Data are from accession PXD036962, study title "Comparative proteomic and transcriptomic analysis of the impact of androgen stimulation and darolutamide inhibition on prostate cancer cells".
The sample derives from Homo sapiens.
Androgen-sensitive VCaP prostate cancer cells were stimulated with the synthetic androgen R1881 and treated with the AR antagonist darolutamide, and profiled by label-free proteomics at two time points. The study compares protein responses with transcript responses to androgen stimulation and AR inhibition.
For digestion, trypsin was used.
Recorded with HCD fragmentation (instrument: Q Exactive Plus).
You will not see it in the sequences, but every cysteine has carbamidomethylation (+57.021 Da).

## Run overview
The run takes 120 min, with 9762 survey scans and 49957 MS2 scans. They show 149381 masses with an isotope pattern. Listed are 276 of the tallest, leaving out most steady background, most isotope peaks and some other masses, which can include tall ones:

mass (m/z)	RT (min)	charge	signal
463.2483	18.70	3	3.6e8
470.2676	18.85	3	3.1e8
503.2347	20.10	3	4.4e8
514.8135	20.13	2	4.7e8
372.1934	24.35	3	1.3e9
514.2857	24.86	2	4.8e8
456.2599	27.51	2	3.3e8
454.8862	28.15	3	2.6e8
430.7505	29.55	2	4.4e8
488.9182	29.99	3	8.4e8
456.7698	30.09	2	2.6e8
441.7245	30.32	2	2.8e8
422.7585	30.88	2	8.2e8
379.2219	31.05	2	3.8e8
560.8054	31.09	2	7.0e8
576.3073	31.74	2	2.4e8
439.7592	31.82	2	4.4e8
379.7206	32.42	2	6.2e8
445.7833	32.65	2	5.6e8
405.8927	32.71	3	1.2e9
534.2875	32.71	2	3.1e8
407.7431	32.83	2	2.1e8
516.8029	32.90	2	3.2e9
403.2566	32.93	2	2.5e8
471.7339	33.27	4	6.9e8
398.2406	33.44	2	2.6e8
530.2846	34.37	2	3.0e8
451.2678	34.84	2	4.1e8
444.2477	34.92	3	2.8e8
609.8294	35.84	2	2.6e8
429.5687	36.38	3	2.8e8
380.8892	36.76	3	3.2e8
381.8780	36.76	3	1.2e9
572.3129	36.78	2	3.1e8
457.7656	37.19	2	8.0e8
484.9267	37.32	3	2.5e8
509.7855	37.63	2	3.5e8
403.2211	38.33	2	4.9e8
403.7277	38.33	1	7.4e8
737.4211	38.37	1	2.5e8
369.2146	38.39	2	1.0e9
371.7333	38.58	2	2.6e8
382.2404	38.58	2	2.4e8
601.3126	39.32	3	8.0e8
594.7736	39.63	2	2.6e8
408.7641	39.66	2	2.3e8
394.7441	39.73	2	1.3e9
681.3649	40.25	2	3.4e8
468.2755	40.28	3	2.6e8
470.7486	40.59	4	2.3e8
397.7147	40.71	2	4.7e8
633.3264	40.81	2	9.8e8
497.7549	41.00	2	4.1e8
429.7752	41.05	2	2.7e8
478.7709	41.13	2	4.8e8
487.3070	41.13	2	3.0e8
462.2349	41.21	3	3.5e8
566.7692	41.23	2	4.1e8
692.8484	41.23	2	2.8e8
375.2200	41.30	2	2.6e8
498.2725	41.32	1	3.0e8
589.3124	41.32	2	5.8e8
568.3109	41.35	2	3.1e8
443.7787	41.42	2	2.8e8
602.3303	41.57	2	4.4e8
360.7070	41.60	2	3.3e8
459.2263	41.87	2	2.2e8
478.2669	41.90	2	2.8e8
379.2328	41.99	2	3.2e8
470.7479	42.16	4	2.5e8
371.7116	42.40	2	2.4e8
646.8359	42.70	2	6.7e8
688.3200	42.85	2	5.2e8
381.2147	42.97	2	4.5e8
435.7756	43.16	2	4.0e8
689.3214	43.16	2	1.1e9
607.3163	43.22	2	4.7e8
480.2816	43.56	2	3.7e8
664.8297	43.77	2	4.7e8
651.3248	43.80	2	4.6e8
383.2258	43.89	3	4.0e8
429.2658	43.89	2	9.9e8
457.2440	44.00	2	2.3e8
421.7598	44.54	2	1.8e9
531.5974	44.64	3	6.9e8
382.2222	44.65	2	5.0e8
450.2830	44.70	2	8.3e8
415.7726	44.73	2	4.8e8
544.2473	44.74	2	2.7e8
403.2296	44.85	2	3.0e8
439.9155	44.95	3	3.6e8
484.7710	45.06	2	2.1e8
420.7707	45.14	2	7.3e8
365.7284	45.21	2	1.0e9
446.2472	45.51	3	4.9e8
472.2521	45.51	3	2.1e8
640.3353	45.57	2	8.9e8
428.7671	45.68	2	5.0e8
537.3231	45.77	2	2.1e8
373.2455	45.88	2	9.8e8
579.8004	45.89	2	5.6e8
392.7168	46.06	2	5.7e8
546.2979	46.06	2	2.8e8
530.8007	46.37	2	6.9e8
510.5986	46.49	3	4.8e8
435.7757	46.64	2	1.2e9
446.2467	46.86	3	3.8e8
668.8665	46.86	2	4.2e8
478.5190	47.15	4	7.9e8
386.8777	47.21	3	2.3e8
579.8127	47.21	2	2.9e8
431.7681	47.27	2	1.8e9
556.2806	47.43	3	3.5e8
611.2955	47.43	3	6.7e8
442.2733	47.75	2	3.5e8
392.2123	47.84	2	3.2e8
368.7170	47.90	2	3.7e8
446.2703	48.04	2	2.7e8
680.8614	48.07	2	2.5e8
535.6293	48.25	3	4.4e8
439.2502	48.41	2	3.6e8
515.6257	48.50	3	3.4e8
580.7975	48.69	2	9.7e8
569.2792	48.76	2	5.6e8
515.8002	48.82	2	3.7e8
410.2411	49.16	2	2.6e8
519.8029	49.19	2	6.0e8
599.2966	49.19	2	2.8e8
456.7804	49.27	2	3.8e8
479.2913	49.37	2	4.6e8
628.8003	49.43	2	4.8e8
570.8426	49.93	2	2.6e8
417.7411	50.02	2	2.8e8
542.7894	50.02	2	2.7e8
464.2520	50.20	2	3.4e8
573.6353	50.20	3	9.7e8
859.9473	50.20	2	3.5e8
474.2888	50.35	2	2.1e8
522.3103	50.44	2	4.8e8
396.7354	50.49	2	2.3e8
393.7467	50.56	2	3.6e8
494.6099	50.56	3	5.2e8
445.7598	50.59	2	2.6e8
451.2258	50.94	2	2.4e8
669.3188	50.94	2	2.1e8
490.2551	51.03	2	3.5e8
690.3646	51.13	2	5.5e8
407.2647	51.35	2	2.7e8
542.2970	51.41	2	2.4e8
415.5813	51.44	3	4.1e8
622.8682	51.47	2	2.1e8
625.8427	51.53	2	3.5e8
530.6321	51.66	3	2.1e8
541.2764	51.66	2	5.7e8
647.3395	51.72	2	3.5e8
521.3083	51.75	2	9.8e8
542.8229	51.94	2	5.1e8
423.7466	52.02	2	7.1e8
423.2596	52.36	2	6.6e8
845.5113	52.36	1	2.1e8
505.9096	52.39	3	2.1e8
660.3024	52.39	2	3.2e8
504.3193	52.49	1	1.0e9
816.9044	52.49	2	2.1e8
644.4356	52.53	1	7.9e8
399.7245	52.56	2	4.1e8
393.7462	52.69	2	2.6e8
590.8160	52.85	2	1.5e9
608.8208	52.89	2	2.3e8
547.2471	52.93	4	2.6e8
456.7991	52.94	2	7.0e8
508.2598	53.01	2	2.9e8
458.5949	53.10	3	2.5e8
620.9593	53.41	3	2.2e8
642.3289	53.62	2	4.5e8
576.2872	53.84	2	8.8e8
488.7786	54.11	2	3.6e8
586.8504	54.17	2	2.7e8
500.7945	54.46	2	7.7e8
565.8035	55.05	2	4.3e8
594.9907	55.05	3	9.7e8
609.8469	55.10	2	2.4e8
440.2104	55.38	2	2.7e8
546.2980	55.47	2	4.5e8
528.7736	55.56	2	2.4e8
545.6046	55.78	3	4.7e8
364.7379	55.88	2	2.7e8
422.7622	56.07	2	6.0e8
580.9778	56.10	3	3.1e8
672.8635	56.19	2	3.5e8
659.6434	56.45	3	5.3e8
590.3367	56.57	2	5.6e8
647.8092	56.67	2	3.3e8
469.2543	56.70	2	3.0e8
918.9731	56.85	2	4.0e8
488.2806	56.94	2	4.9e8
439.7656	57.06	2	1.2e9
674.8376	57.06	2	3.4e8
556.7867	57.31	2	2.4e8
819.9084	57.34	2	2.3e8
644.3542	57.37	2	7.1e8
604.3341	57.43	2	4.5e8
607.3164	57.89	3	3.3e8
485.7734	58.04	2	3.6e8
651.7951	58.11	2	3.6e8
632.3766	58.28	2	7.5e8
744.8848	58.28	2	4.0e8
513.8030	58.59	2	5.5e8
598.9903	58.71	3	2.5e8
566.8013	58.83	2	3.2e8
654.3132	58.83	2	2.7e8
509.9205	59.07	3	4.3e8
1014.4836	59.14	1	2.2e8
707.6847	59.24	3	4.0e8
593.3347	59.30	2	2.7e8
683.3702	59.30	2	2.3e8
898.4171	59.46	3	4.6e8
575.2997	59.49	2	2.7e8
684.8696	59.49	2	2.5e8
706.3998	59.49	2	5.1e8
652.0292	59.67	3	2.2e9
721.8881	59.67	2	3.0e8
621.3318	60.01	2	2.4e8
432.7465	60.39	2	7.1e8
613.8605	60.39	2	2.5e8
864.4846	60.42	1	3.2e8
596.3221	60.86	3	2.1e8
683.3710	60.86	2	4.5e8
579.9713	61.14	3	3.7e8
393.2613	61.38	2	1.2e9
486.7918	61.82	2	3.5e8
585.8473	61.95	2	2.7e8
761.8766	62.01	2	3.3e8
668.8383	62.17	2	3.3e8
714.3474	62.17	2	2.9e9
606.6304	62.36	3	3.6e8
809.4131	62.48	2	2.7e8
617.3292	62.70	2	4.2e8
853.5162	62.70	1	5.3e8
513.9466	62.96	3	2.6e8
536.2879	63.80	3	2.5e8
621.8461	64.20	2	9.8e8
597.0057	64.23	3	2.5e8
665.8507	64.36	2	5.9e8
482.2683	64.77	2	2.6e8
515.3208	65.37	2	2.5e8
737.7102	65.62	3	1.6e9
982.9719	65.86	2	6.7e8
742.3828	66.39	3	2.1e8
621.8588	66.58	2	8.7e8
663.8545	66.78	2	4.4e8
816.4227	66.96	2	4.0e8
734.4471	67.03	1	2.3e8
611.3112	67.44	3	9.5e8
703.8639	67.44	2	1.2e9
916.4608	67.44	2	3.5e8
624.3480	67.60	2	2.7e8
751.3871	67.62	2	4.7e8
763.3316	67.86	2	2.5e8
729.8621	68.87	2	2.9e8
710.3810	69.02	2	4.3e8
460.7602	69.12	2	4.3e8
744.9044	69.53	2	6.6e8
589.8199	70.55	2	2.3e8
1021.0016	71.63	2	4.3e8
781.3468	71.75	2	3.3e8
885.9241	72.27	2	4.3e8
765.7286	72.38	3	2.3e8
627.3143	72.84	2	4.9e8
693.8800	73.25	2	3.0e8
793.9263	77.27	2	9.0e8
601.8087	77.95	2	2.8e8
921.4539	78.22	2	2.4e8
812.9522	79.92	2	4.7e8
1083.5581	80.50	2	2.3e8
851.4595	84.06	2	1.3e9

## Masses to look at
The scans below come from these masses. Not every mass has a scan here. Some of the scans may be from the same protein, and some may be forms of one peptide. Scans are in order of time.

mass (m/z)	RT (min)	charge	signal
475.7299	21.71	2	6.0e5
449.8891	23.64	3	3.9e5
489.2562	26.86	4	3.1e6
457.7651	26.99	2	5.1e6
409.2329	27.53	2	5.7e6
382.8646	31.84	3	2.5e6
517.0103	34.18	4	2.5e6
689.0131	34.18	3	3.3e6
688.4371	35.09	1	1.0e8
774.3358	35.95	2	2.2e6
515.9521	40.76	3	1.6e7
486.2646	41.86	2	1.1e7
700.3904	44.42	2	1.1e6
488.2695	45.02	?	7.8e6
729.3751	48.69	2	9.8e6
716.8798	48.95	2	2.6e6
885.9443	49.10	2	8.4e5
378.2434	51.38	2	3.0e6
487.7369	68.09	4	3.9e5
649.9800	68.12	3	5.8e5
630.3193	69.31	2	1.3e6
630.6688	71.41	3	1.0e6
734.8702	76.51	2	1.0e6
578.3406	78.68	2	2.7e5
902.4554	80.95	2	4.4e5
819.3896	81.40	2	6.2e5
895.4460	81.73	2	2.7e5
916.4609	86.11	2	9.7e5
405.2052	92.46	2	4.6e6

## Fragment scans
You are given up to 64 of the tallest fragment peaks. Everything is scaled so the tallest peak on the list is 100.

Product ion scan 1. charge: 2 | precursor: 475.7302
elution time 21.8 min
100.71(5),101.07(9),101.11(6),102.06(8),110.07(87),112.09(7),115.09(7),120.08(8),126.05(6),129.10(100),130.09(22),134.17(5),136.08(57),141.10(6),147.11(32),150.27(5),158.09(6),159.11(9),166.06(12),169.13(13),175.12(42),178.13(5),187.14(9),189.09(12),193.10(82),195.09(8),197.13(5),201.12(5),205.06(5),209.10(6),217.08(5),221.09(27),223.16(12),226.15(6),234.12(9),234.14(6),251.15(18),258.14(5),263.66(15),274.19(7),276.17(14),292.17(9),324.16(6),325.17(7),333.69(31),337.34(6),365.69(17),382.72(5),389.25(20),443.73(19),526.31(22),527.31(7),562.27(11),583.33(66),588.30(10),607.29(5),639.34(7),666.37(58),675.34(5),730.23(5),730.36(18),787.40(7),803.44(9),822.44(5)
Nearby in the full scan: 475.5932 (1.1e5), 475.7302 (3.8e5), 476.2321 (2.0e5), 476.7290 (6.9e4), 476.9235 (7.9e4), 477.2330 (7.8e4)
Peak annotations:
  175.12 y1+
  276.17 y2+
  389.25 y3+
  526.31 y4+
  263.66 y4++
  583.33 y5+
  292.17 y5++
  730.36 y6+
  365.69 y6++
  221.09 b2+
  158.09 y1-NH3+
  666.37 y6-CH4SO+
  333.69 y6-CH4SO++
  193.10 a2+
  443.73 precursor-CH4SO++
  195.09 internal GH
  205.06 internal M(ox)G
  223.16 internal HL-CO
  251.15 internal HL
  110.07 Imm-H
  112.09 Imm-R-NH3
  136.08 Imm-Y
Matches: {"GYM(ox)GHLTR": "firm"}

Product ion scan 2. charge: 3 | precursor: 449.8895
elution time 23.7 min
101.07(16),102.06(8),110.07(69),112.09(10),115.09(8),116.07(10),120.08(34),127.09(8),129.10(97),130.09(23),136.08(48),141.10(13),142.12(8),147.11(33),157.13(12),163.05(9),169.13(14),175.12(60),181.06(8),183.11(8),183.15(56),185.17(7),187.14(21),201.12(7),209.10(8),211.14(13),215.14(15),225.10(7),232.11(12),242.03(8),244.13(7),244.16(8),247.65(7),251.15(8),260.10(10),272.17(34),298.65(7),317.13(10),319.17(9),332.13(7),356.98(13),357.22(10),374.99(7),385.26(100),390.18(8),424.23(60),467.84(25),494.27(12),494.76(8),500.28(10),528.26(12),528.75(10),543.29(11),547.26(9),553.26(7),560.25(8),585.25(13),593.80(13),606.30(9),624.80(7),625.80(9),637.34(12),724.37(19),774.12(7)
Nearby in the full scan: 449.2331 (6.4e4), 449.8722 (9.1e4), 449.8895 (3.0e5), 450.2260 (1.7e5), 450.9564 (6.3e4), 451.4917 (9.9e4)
Peak annotations:
  175.12 y1+
  385.26 y3+
  500.28 y4+
  637.34 y5+
  319.17 y5++
  724.37 y6+
  625.80 y10++
  211.14 b2+
  560.25 y9-H2O++
  593.80 y10-CH4SO++
  183.15 a2+
  102.06 Imm-E
  110.07 Imm-H
  112.09 Imm-R-NH3
Matches: {"PIEM(ox)HSHDPLR": "firm"}

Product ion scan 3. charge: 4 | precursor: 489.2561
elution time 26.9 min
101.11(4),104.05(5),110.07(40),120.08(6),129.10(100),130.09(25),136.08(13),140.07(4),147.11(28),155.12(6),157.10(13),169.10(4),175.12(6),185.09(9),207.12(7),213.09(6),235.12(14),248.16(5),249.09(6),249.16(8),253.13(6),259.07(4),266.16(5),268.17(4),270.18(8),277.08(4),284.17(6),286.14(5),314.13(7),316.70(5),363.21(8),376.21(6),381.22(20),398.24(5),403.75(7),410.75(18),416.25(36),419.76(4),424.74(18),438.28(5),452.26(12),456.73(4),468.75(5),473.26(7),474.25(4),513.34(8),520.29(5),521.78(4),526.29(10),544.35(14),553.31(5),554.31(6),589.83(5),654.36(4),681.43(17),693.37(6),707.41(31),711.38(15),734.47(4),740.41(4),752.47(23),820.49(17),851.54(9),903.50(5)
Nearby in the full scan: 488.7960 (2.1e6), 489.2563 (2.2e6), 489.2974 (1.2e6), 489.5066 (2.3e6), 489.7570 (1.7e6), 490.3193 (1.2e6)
Peak annotations:
  147.11 y1+
  284.17 y2+
  381.22 y3+
  452.26 y4+
  553.31 y5+
  654.36 y6+
  711.38 y7+
  521.78 y10++
  740.41 y14++
  526.29 y15+++
  277.08 b2+
  456.73 b8++
  129.10 y1-H2O+
  130.09 y1-NH3+
  266.16 y2-H2O+
  363.21 y3-H2O+
  693.37 y7-H2O+
  213.09 b2-CH4SO+
  259.07 b2-H2O+
  314.13 b3-CH4SO+
  249.09 a2+
  438.28 internal PAIR
  101.11 Imm-K
  104.05 Imm-M
  110.07 Imm-H
Matches: {"M(ox)ETPAIRPPPHGTTAPHK": "firm"}
Further peaks fit a co-eluting peptide: GVIYKPATK (2+), giving b2+ 157.10, y2+ 248.16, b3+ 270.18, y4+ 416.25, y5+ 544.35, y6+ 707.41, y7+ 820.49

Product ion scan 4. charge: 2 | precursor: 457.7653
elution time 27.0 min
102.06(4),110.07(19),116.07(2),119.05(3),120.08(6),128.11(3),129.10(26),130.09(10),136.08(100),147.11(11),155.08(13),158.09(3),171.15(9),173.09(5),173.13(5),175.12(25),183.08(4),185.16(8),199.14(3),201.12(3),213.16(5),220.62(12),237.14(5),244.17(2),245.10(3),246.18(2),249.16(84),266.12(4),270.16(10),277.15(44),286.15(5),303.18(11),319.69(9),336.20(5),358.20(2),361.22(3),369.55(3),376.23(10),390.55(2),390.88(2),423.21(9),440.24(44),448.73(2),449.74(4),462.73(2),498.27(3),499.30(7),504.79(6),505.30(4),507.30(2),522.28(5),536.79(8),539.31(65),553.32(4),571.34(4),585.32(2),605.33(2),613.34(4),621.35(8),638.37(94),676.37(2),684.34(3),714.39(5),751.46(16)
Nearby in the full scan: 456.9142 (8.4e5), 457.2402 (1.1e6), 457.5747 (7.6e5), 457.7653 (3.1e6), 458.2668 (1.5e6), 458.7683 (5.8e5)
Peak annotations:
  175.12 y1+
  303.18 y2+
  440.24 y3+
  539.31 y4+
  270.16 y4++
  638.37 y5+
  319.69 y5++
  751.46 y6+
  277.15 b2+
  158.09 y1-NH3+
  286.15 y2-NH3+
  423.21 y3-NH3+
  522.28 y4-NH3+
  621.35 y5-NH3+
  249.16 a2+
  171.15 internal VV-CO
  185.16 internal LV-CO
  199.14 internal VV
  213.16 internal LV
  237.14 internal VH
  266.12 internal HQ
  336.20 internal VVH
  110.07 Imm-H
  136.08 Imm-Y
Matches: {"YLVVHQR": "firm"}

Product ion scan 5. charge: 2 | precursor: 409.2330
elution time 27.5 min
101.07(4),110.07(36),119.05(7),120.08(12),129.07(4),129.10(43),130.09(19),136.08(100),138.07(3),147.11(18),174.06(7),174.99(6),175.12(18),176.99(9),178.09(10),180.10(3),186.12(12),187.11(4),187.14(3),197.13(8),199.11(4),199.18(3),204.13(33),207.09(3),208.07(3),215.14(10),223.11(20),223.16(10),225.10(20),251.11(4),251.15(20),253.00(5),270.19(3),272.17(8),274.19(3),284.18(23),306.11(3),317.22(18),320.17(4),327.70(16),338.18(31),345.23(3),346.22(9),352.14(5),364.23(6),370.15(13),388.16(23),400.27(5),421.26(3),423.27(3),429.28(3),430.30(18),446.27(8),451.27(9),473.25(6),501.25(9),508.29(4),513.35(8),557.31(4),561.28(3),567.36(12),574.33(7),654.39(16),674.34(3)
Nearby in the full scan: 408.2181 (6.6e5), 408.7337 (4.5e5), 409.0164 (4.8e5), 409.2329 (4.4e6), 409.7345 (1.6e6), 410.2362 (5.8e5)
Peak annotations:
  147.11 y1+
  204.13 y2+
  317.22 y3+
  430.30 y4+
  567.36 y5+
  284.18 y5++
  654.39 y6+
  327.70 y6++
  251.11 b2+
  388.16 b3+
  501.25 b4+
  129.10 y1-H2O+
  130.09 y1-NH3+
  186.12 y2-H2O+
  187.11 y2-NH3+
  370.15 b3-H2O+
  223.11 a2+
  473.25 a4+
  207.09 internal SH-H2O
  223.16 internal HL-CO
  225.10 internal SH
  251.15 internal HL
  320.17 internal SHL-H2O
  338.18 internal SHL
  364.23 internal HLI
  421.26 internal HLIG
  451.27 internal SHLI
  110.07 Imm-H
  136.08 Imm-Y
Matches: {"YSHLIGK": "firm"}

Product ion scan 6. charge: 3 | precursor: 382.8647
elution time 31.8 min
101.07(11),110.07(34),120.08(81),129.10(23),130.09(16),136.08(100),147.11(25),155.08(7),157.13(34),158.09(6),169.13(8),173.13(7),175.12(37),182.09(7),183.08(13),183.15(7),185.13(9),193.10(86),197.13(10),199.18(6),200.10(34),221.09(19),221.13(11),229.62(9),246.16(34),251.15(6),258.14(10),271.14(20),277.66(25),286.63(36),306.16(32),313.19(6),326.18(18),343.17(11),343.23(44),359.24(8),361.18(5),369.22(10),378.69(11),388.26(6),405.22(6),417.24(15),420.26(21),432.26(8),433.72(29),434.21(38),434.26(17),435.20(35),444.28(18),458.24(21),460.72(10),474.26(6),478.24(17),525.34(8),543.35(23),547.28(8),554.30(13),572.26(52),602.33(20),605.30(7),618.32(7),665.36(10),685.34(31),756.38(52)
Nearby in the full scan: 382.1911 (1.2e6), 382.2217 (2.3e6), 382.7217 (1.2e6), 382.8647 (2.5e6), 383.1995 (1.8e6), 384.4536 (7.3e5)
Peak annotations: -
Matches: unknown

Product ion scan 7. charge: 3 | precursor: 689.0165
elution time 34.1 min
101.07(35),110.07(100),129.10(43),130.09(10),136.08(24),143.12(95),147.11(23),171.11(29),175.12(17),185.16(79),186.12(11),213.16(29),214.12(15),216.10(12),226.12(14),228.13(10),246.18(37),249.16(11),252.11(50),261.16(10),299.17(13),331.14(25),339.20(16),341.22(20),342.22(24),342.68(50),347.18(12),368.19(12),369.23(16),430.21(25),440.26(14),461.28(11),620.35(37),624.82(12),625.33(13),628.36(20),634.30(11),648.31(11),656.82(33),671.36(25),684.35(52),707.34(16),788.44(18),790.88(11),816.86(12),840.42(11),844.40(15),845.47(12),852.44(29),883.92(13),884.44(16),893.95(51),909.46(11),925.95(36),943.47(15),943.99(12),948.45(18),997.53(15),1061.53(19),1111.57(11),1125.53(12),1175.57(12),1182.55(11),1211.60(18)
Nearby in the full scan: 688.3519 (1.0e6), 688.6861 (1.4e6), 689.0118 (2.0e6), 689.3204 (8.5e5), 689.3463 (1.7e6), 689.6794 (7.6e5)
Peak annotations:
  147.11 y1+
  246.18 y2+
  707.34 y6+
  844.40 y7+
  943.47 y8+
  790.88 y14++
  840.42 y15++
  883.92 y16++
  171.11 b2+
  299.17 b3+
  129.10 y1-H2O+
  130.09 y1-NH3+
  368.19 b4-H2O+
  143.12 a2+
  101.07 Imm-Q
  110.07 Imm-H
Matches: {"AVQSVNVTHDAVHAQM(ox)DVK": "good"}

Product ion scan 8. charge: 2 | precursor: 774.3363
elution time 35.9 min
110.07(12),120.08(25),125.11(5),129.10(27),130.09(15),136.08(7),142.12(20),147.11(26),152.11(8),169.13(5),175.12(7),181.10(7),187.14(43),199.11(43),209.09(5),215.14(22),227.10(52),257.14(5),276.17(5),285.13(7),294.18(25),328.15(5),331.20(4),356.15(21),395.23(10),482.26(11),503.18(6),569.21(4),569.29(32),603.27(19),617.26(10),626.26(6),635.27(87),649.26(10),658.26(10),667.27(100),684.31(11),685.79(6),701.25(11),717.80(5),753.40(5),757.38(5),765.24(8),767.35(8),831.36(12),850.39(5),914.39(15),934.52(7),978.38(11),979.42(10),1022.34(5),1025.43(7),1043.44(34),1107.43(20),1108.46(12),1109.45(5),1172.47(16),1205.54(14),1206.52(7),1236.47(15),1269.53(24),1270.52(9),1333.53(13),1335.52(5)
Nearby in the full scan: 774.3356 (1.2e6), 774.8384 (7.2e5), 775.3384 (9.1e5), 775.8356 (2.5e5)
Peak annotations:
  147.11 y1+
  294.18 y2+
  395.23 y3+
  482.26 y4+
  569.29 y5+
  684.31 y6+
  831.36 y7+
  978.38 y8+
  1107.43 y9+
  1236.47 y10+
  1333.53 y11+
  667.27 y11++
  717.80 y12++
  215.14 b2+
  129.10 y1-H2O+
  130.09 y1-NH3+
  276.17 y2-H2O+
  767.35 y7-CH4SO+
  914.39 y8-CH4SO+
  1043.44 y9-CH4SO+
  1172.47 y10-CH4SO+
  1269.53 y11-CH4SO+
  635.27 y11-CH4SO++
  658.26 y11-H2O++
  685.79 y12-CH4SO++
  187.14 a2+
  181.10 internal TP-H2O
  199.11 internal TP
  209.09 internal PE-H2O
  227.10 internal PE
  328.15 internal TPE
  356.15 internal PEE
  503.18 internal PEEM(ox)
  765.24 internal PEEM(ox)M(ox)D
  120.08 Imm-F
Matches: {"LTPEEM(ox)M(ox)DSSTFK": "firm"}

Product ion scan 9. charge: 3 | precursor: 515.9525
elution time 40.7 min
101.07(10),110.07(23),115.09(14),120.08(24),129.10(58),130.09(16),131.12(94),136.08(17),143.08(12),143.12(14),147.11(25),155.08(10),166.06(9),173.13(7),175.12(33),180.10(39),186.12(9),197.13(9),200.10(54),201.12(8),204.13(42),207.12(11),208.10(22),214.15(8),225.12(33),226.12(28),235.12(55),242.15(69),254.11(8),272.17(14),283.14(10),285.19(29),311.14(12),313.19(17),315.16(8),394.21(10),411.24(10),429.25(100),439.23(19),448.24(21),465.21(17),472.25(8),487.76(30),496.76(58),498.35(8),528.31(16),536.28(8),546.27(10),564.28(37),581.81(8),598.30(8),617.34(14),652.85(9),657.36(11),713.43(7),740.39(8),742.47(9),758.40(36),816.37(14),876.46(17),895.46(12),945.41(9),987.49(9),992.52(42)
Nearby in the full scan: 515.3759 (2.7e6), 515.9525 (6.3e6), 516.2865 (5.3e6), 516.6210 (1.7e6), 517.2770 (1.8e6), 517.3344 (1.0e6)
Peak annotations:
  147.11 y1+
  204.13 y2+
  429.25 y4+
  528.31 y5+
  657.36 y6+
  758.40 y7+
  895.46 y8+
  448.24 y8++
  992.52 y9+
  496.76 y9++
  581.81 y11++
  617.34 y12++
  652.85 y13++
  242.15 b2+
  313.19 b3+
  129.10 y1-H2O+
  130.09 y1-NH3+
  186.12 y2-H2O+
  315.16 y3-NH3+
  411.24 y4-H2O+
  740.39 y7-H2O+
  439.23 y8-H2O++
  487.76 y9-H2O++
  225.12 b2-NH3+
  214.15 a2+
  285.19 a3+
  115.09 internal AA-CO
  143.08 internal AA
  197.13 internal VP
  200.10 internal QA
  207.12 internal PH-CO
  226.12 internal PQ
  235.12 internal PH
  283.14 internal PQG
  465.21 internal PHTE
  564.28 internal PHTEV
  101.07 Imm-Q
  110.07 Imm-H
Matches: {"LQAAGLPHTEVPQGK": "firm"}

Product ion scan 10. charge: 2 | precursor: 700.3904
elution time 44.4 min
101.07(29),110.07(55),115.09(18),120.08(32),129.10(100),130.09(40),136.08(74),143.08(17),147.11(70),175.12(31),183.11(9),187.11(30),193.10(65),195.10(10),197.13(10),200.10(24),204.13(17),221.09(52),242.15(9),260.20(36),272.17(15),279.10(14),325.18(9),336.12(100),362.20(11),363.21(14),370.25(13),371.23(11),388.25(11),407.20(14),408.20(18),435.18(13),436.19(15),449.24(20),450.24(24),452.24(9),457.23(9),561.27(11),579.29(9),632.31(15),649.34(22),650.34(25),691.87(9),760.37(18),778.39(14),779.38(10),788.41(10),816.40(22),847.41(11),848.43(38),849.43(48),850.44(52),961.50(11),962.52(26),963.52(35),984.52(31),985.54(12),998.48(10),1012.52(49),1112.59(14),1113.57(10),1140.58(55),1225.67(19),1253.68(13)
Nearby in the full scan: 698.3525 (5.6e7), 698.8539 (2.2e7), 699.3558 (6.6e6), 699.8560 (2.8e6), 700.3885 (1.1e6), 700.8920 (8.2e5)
Peak annotations:
  147.11 y1+
  260.20 y2+
  388.25 y3+
  143.08 b2+
  200.10 b3+
  632.31 b6+
  816.40 b8+
  457.23 b9++
  1012.52 b10+
  1140.58 b11+
  129.10 y1-H2O+
  130.09 y1-NH3+
  370.25 y3-H2O+
  371.23 y3-NH3+
  115.09 a2+
  788.41 a8+
  984.52 a10+
  1112.59 a11+
  691.87 precursor-NH3++
  325.18 internal PVQ
  101.07 Imm-Q
  120.08 Imm-F
Matches: {"AAGFERPSPVQLK": "firm"}

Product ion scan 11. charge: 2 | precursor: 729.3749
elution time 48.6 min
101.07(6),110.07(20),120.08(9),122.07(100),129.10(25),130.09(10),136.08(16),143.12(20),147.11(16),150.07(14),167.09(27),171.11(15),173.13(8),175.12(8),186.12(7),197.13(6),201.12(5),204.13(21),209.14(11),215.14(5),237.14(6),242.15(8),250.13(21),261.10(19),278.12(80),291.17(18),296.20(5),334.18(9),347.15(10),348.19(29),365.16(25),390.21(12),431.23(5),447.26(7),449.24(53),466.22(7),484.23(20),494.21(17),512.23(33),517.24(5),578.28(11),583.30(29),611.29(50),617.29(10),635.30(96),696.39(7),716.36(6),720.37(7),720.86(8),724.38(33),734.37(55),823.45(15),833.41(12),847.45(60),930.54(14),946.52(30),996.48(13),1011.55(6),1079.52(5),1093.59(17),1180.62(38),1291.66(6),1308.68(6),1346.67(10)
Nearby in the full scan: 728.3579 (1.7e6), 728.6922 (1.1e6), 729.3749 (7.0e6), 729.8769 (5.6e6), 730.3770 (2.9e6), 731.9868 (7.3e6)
Peak annotations:
  147.11 y1+
  204.13 y2+
  291.17 y3+
  348.19 y4+
  449.24 y5+
  578.28 y6+
  635.30 y7+
  734.37 y8+
  946.52 y10+
  823.45 b8+
  129.10 y1-H2O+
  130.09 y1-NH3+
  186.12 y2-H2O+
  431.23 y5-H2O+
  617.29 y7-H2O+
  716.36 y8-H2O+
  720.37 precursor-H2O++
  720.86 precursor-NH3++
Matches: {"DN(-nh3)SIVIVVGETGSGK": "speculative", "DN(-nh3)SIVVIVGETGSGK": "speculative"}
These differ by one swap of neighbours.

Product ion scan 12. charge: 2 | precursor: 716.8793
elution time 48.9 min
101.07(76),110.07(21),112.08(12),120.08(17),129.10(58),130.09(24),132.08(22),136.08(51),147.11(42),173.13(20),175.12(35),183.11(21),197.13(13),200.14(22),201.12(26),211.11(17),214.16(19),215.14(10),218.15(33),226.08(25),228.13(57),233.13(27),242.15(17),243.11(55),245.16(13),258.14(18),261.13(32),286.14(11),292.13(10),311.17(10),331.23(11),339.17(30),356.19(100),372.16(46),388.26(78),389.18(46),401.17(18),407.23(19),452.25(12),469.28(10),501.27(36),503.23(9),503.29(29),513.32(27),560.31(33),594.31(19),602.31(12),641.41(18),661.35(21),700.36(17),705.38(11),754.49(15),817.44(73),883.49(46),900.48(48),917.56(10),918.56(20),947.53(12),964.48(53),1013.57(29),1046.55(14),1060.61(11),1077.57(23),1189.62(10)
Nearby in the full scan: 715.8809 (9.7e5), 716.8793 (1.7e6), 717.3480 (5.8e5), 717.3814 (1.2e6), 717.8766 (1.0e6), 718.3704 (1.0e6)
Peak annotations:
  147.11 y1+
  218.15 y2+
  388.26 y4+
  503.29 y5+
  560.31 y6+
  661.35 y7+
  817.44 y9+
  964.48 y10+
  1077.57 y11+
  228.13 b2+
  356.19 b3+
  469.28 b4+
  129.10 y1-H2O+
  130.09 y1-NH3+
  201.12 y2-NH3+
  700.36 y8-H2O+
  900.48 y10-CH4SO+
  1013.57 y11-CH4SO+
  594.31 y12-H2O++
  211.11 b2-NH3+
  339.17 b3-NH3+
  452.25 b4-NH3+
  200.14 a2+
  214.16 internal QI-CO
  242.15 internal QI
  243.11 internal NQ
  258.14 internal VGT
  261.13 internal IM(ox)
  286.14 internal N(deam)GL
  389.18 internal QIM(ox)
  503.23 internal NQIM(ox)
  101.07 Imm-Q
Matches: {"LNQIM(ox)VGTGN(deam)GLAK": "firm"}

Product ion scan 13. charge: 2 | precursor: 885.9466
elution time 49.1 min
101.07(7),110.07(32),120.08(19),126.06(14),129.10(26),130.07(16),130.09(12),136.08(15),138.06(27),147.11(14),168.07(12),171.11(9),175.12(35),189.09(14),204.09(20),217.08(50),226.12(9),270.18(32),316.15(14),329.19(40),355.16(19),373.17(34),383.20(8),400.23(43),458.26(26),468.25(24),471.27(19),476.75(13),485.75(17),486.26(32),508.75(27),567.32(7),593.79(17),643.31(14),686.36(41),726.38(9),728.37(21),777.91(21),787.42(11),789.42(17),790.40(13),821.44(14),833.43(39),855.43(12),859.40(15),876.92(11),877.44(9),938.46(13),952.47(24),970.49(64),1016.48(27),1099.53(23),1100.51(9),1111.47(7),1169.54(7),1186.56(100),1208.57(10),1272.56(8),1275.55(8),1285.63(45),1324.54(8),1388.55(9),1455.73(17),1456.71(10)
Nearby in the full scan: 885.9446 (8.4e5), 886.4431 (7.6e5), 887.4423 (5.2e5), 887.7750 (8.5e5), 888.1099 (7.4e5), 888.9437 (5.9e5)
Peak annotations:
  175.12 y1+
  400.23 y3+
  471.27 y4+
  686.36 y6+
  833.43 y7+
  970.49 y8+
  485.75 y8++
  1099.53 y9+
  1186.56 y10+
  593.79 y10++
  1285.63 y11+
  643.31 y11++
  1455.73 y13+
  728.37 y13++
  777.91 y14++
  217.08 b2+
  316.15 b3+
  373.17 b4+
  486.26 b5+
  938.46 b9+
  383.20 y3-NH3+
  952.47 y8-H2O+
  476.75 y8-H2O++
  1169.54 y10-NH3+
  355.16 b4-H2O+
  468.25 b5-H2O+
  567.32 b6-H2O+
  189.09 a2+
  458.26 a5+
  171.11 internal GL
  226.12 internal PQ
  270.18 internal VGL
  101.07 Imm-Q
  110.07 Imm-H
  120.08 Imm-F
Matches: {"SEVGLVSEHFSQAPQR": "firm"}

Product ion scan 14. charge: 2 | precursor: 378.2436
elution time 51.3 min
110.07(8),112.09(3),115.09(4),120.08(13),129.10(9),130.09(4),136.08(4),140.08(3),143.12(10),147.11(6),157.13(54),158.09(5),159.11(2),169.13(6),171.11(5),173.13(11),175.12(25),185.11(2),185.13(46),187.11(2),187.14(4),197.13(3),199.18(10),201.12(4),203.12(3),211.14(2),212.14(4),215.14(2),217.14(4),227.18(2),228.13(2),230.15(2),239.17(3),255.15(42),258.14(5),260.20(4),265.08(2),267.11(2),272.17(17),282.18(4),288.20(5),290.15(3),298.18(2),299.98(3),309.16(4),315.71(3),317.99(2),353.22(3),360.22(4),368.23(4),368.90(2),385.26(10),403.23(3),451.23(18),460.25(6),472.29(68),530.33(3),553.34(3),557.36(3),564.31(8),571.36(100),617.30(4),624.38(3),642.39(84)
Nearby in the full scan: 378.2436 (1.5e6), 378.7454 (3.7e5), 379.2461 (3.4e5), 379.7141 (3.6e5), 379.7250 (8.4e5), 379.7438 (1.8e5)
Peak annotations:
  175.12 y1+
  272.17 y2+
  385.26 y3+
  472.29 y4+
  571.36 y5+
  642.39 y6+
  185.13 b2+
  158.09 y1-NH3+
  255.15 y2-NH3+
  368.23 y3-NH3+
  228.13 y4-NH3++
  553.34 y5-H2O+
  624.38 y6-H2O+
  353.22 b4-H2O+
  157.13 a2+
  143.12 internal AV-CO
  159.11 internal VS-CO
  171.11 internal AV
  173.13 internal SL-CO
  187.11 internal VS
  201.12 internal SL
  211.14 internal LP
  258.14 internal AVS
  298.18 internal SLP
  112.09 Imm-R-NH3
Matches: {"IAVSLPR": "firm"}

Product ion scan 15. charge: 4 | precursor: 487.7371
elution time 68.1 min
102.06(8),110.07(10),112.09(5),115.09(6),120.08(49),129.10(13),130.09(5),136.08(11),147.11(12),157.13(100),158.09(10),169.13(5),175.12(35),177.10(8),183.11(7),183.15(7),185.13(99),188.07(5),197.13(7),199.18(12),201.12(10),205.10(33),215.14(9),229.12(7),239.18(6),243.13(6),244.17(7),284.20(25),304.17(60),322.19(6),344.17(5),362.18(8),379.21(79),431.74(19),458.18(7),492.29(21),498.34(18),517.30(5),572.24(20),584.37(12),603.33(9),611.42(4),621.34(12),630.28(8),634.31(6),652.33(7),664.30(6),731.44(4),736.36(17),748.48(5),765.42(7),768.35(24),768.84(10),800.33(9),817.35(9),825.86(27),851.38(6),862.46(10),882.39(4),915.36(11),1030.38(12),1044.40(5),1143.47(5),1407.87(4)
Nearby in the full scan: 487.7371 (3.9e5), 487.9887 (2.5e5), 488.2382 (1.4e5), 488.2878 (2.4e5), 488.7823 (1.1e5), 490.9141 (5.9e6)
Peak annotations:
  175.12 y1+
  322.19 y2+
  379.21 y3+
  492.29 y4+
  621.34 y5+
  736.36 y6+
  851.38 y7+
  630.28 y10++
  768.35 y12++
  825.86 y13++
  882.39 y14++
  185.13 b2+
  664.30 b11++
  158.09 y1-NH3+
  362.18 y3-NH3+
  603.33 y5-H2O+
  817.35 y13-NH3++
  157.13 a2+
  177.10 internal GF-CO
  201.12 internal LD-CO
  205.10 internal GF
  215.14 internal EL-CO
  229.12 internal LD
  243.13 internal EL
  102.06 Imm-E
  110.07 Imm-H
  112.09 Imm-R-NH3
  120.08 Imm-F
Matches: {"ALLDFERHDDDELGFR": "firm"}

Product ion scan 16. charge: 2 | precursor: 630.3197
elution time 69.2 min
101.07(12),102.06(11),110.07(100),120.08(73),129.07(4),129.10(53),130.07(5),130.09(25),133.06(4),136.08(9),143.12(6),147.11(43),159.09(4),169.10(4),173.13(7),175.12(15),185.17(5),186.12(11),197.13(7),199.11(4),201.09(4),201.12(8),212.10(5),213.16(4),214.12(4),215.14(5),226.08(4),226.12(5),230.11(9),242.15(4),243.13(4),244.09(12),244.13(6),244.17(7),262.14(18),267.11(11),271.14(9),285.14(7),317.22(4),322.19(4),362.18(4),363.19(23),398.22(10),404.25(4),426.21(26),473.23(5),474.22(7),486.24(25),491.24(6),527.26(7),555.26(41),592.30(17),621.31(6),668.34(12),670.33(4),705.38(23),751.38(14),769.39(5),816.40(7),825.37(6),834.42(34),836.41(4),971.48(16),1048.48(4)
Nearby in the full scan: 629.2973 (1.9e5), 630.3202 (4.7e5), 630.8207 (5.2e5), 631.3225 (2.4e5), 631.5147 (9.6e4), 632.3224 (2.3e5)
Peak annotations:
  147.11 y1+
  262.14 y2+
  363.19 y3+
  491.24 y4+
  592.30 y5+
  705.38 y6+
  834.42 y7+
  971.48 y8+
  486.24 y8++
  426.21 b3+
  555.26 b4+
  668.34 b5+
  769.39 b6+
  129.10 y1-H2O+
  130.09 y1-NH3+
  244.13 y2-H2O+
  473.23 y4-H2O+
  474.22 y4-NH3+
  816.40 y7-H2O+
  271.14 b2-H2O+
  751.38 b6-H2O+
  398.22 a3+
  527.26 a4+
  621.31 precursor-H2O++
  197.13 internal LT-H2O
  212.10 internal TQ-H2O
  215.14 internal LT
  230.11 internal TQ
  243.13 internal EL
  267.11 internal HE
  285.14 internal FH
  101.07 Imm-Q
  102.06 Imm-E
  110.07 Imm-H
  120.08 Imm-F
Matches: {"(fo)-IFHELTQTDK": "good"}

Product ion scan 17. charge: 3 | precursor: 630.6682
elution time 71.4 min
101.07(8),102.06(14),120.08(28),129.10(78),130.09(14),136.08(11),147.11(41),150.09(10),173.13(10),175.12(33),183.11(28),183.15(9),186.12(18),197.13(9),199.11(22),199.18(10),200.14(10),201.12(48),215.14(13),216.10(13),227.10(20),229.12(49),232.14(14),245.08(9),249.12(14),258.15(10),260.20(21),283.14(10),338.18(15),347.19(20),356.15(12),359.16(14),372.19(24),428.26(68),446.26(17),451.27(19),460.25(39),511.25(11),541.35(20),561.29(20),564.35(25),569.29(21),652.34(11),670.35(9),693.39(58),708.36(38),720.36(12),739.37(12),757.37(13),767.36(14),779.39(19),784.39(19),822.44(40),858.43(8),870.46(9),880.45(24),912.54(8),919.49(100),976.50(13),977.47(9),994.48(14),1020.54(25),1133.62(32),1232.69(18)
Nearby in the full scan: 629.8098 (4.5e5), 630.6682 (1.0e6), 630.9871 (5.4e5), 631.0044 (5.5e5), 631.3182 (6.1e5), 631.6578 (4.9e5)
Peak annotations:
  175.12 y1+
  338.18 y2+
  451.27 y3+
  564.35 y4+
  693.39 y5+
  822.44 y6+
  919.49 y7+
  460.25 y7++
  1020.54 y8+
  1133.62 y9+
  1232.69 y10+
  229.12 b2+
  757.37 b7+
  870.46 b8+
  880.45 y15-NH3++
  739.37 b7-H2O+
  201.12 a2+
  186.12 internal GK
  197.13 internal LT-H2O
  199.11 internal TP
  215.14 internal LT
  227.10 internal PE
  245.08 internal DE
  356.15 internal PEE
  102.06 Imm-E
  136.08 Imm-Y
Matches: {"LDEDGKVLTPEELLYR": "firm"}
Further peaks fit a co-eluting peptide: KDDPLTNLNTAFDVAEK (3+), giving y1+ 147.11, y3+ 347.19, b3+ 359.16, y4+ 446.26, y5+ 561.29, b5+ 569.29, b6+ 670.35, y6+ 708.36, y7+ 779.39, b7+ 784.39

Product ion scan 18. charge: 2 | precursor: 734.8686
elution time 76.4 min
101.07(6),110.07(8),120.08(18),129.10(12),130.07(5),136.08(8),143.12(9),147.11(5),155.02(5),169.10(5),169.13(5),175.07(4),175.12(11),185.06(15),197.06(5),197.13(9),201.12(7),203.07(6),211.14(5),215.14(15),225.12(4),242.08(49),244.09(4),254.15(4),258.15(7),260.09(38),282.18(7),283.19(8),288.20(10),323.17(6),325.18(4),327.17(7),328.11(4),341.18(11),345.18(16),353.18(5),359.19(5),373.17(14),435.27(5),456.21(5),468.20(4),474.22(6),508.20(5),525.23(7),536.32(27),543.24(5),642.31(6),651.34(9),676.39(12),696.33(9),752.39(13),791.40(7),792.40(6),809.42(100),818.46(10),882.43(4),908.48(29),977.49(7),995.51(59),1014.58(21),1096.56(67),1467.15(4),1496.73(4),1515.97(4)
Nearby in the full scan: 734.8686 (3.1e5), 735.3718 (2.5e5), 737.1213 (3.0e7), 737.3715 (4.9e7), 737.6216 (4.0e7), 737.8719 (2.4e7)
Peak annotations:
  288.20 y2+
  435.27 y3+
  536.32 y4+
  651.34 y5+
  752.39 y6+
  809.42 y7+
  908.48 y8+
  995.51 y9+
  1096.56 y10+
  203.07 b2+
  260.09 b3+
  373.17 b4+
  474.22 b5+
  791.40 y7-H2O+
  792.40 y7-NH3+
  185.06 b2-H2O+
  242.08 b3-H2O+
  456.21 b5-H2O+
  543.24 b6-H2O+
  642.31 b7-H2O+
  175.07 a2+
  345.18 a4+
  197.13 internal LT-H2O
  215.14 internal LT
  258.15 internal SGL
  359.19 internal SGLT
  120.08 Imm-F
Matches: {"DSGLTSVGTDTFRL": "firm"}

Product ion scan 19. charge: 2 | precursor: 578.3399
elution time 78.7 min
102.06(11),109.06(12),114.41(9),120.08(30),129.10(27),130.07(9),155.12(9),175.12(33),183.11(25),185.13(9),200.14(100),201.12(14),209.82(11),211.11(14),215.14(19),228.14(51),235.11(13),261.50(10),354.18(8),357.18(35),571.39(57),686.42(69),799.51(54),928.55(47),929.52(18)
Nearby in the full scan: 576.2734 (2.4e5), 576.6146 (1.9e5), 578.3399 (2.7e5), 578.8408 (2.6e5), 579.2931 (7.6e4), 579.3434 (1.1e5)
Peak annotations:
  175.12 y1+
  571.39 y5+
  686.42 y6+
  799.51 y7+
  928.55 y8+
  228.14 b2+
  357.18 b3+
  211.11 b2-NH3+
  200.14 a2+
  102.06 Imm-E
Matches: {"NLELN(deam)GLILR": "firm"}

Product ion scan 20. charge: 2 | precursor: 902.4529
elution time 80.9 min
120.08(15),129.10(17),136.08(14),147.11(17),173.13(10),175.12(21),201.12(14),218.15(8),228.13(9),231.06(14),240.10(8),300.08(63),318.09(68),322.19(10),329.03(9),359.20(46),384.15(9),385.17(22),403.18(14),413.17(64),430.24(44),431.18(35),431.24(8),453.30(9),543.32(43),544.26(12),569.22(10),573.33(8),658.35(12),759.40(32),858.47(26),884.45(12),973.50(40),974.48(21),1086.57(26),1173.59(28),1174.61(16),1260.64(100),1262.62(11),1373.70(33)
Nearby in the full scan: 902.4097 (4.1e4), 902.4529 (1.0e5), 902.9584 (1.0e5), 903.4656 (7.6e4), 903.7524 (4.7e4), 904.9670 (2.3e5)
Peak annotations:
  175.12 y1+
  359.20 y3+
  430.24 y4+
  543.32 y5+
  658.35 y6+
  759.40 y7+
  858.47 y8+
  973.50 y9+
  1086.57 y10+
  1260.64 y12+
  231.06 b2+
  318.09 b3+
  431.18 b4+
  544.26 b5+
  300.08 b3-H2O+
  413.17 b4-H2O+
  403.18 a4+
  173.13 internal SI-CO
  201.12 internal SI
Matches: {"DDSIISSLDVTDIAPSR": "firm"}

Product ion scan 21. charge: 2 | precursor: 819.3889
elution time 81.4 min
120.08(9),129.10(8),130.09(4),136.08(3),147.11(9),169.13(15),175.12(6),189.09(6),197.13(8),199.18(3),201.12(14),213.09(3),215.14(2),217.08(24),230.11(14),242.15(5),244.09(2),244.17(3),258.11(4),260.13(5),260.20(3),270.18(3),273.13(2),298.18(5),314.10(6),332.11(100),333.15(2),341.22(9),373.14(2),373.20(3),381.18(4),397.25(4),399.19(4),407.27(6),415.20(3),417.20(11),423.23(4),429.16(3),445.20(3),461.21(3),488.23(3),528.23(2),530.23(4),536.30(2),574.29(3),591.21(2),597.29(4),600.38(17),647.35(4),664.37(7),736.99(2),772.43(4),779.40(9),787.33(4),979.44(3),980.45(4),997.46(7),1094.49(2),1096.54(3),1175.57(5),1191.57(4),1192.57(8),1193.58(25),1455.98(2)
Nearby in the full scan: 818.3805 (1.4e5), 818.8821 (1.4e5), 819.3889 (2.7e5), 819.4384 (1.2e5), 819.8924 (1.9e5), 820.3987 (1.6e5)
Peak annotations:
  147.11 y1+
  260.20 y2+
  407.27 y3+
  536.30 y4+
  664.37 y5+
  779.40 y6+
  997.46 y7+
  1096.54 y8+
  1193.58 y9+
  597.29 y9++
  217.08 b2+
  332.11 b3+
  445.20 b4+
  129.10 y1-H2O+
  130.09 y1-NH3+
  647.35 y5-NH3+
  980.45 y7-NH3+
  1175.57 y9-H2O+
  314.10 b3-H2O+
  189.09 a2+
  417.20 a4+
  169.13 internal PV-CO
  197.13 internal PV
  230.11 internal QE-CO
  244.09 internal DQ
  258.11 internal QE
  373.14 internal DQE
  415.20 internal PVW(diox)
  530.23 internal PVW(diox)D
  787.33 internal PVW(diox)DQE
  120.08 Imm-F
Matches: {"TDDIPVW(diox)DQEFLK": "good"}

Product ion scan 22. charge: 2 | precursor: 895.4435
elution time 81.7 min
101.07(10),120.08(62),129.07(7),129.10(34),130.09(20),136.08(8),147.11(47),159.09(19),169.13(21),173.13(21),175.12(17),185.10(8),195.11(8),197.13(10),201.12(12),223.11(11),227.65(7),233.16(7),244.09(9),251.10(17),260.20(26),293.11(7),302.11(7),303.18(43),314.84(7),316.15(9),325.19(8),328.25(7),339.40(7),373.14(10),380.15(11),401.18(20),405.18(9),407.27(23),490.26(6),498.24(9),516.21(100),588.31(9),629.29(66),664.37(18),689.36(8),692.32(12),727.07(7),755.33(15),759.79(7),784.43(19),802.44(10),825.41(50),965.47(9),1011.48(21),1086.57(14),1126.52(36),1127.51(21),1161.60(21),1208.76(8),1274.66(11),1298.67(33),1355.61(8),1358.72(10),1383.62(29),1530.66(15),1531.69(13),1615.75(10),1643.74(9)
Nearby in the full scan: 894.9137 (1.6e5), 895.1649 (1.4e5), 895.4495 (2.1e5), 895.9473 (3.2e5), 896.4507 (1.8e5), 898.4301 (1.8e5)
Relative to scan 21, the neutral mass is about 152.11 Da heavier. Shared peaks include that scan's y1+, y2+, y3+ and y5+.
Peak annotations:
  147.11 y1+
  260.20 y2+
  407.27 y3+
  664.37 y5+
  965.47 y7+
  1161.60 y9+
  1274.66 y10+
  185.10 b1+
  401.18 b3+
  516.21 b4+
  629.29 b5+
  825.41 b7+
  1011.48 b8+
  1126.52 b9+
  1383.62 b11+
  692.32 b11++
  1530.66 b12+
  129.10 y1-H2O+
  130.09 y1-NH3+
  169.13 internal PV-CO
  197.13 internal PV
  244.09 internal DQ
  302.11 internal WD
  373.14 internal DQE
  755.33 internal PVWDQE
  101.07 Imm-Q
  120.08 Imm-F
  159.09 Imm-W
Matches: {"(fo)-RTDDIPVWDQEFLK": "good"}

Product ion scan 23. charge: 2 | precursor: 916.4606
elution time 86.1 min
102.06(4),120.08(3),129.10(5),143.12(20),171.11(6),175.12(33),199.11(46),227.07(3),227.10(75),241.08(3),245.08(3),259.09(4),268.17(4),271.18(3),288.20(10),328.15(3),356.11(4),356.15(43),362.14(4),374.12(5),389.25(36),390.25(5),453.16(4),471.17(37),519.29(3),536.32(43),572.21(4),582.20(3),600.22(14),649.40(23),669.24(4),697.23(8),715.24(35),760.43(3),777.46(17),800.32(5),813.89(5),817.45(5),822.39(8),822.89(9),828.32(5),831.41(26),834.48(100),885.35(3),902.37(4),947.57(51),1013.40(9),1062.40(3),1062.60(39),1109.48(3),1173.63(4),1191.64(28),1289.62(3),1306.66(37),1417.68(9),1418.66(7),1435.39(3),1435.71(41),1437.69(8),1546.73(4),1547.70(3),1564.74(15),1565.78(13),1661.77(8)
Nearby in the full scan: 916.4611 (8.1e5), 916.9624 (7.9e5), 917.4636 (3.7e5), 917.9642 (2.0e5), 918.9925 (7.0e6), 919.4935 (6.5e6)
Peak annotations:
  175.12 y1+
  288.20 y2+
  389.25 y3+
  536.32 y4+
  649.40 y5+
  777.46 y6+
  834.48 y7+
  947.57 y8+
  1062.60 y9+
  1191.64 y10+
  1306.66 y11+
  1435.71 y12+
  1564.74 y13+
  831.41 y14++
  171.11 b2+
  268.17 b3+
  885.35 b8+
  271.18 y2-NH3+
  519.29 y4-NH3+
  760.43 y6-NH3+
  817.45 y7-NH3+
  1173.63 y10-H2O+
  1546.73 y13-H2O+
  822.39 y14-H2O++
  822.89 y14-NH3++
  143.12 a2+
  199.11 internal PE-CO
  227.07 internal ED-H2O
  227.10 internal PE
  241.08 internal EE-H2O
  245.08 internal ED
  259.09 internal EE
  356.11 internal EED-H2O
  356.15 internal PEE
  374.12 internal EED
  471.17 internal PEED
  600.22 internal PEEDE
  715.24 internal PEEDED
  102.06 Imm-E
  120.08 Imm-F
Matches: {"GLPEEDEDLGQIFTIR": "firm"}

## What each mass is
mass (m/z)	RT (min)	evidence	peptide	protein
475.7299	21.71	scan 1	GYM(ox)GHLTR	PPP6R3 (or a close relative)
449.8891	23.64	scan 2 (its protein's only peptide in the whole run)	PIEM(ox)HSHDPLR	COG6 (rests on one peptide)
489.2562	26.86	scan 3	M(ox)ETPAIRPPPHGTTAPHK	ANKRD17
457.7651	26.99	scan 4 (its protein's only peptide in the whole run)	YLVVHQR	ZNF614 (or a close relative) (rests on one peptide)
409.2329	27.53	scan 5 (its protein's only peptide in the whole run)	YSHLIGK	SPAG7 (rests on one peptide)
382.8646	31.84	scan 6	not assigned	-
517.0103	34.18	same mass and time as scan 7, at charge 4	AVQSVNVTHDAVHAQM(ox)DVK	SGSM3
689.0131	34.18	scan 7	AVQSVNVTHDAVHAQM(ox)DVK	SGSM3
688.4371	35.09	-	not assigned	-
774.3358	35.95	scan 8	LTPEEM(ox)M(ox)DSSTFK	NIPBL
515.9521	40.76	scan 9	LQAAGLPHTEVPQGK	GOLM1
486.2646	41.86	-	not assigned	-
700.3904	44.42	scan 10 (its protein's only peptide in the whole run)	AAGFERPSPVQLK	DDX20 (rests on one peptide)
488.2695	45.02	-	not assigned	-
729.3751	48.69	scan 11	DN(-nh3)SIVIVVGETGSGK (only a guess)	DHX38, if the peptide is right
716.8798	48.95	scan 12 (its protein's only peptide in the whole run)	LNQIM(ox)VGTGN(deam)GLAK	WDR70 (rests on one peptide)
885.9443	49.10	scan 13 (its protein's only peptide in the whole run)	SEVGLVSEHFSQAPQR	PGAP6 (rests on one peptide)
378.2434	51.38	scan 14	IAVSLPR	SGSM3
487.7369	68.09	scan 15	ALLDFERHDDDELGFR	SGSM3
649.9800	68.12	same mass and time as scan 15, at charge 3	ALLDFERHDDDELGFR	SGSM3
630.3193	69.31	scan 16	(fo)-IFHELTQTDK	MTHFD1
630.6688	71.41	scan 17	LDEDGKVLTPEELLYR	SGSM3
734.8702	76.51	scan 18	DSGLTSVGTDTFRL	ZFHX3
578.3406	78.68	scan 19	NLELN(deam)GLILR	CEP78
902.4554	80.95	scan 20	DDSIISSLDVTDIAPSR	XRCC4
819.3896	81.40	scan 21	TDDIPVW(diox)DQEFLK	SKP1
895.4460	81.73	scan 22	(fo)-RTDDIPVWDQEFLK	SKP1
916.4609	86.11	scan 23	GLPEEDEDLGQIFTIR	ZFHX3
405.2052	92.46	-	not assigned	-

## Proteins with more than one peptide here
- Scans 7, 14, 15 and 17: 4 peptides of Small G protein signaling modulator 3 (SGSM3, Q96HU1). These scans cover residues 97-103, 487-502 and 619-653 of its 749 residues.
- Scans 18 and 23: 2 peptides of Zinc finger homeobox protein 3 (ZFHX3, Q15911). These scans cover residues 1127-1142 and 3690-3703 of its 3703 residues.
- Scans 21 and 22: 2 peptides of S-phase kinase-associated protein 1 (SKP1, P63208). These scans cover residues 81-94 of its 163 residues.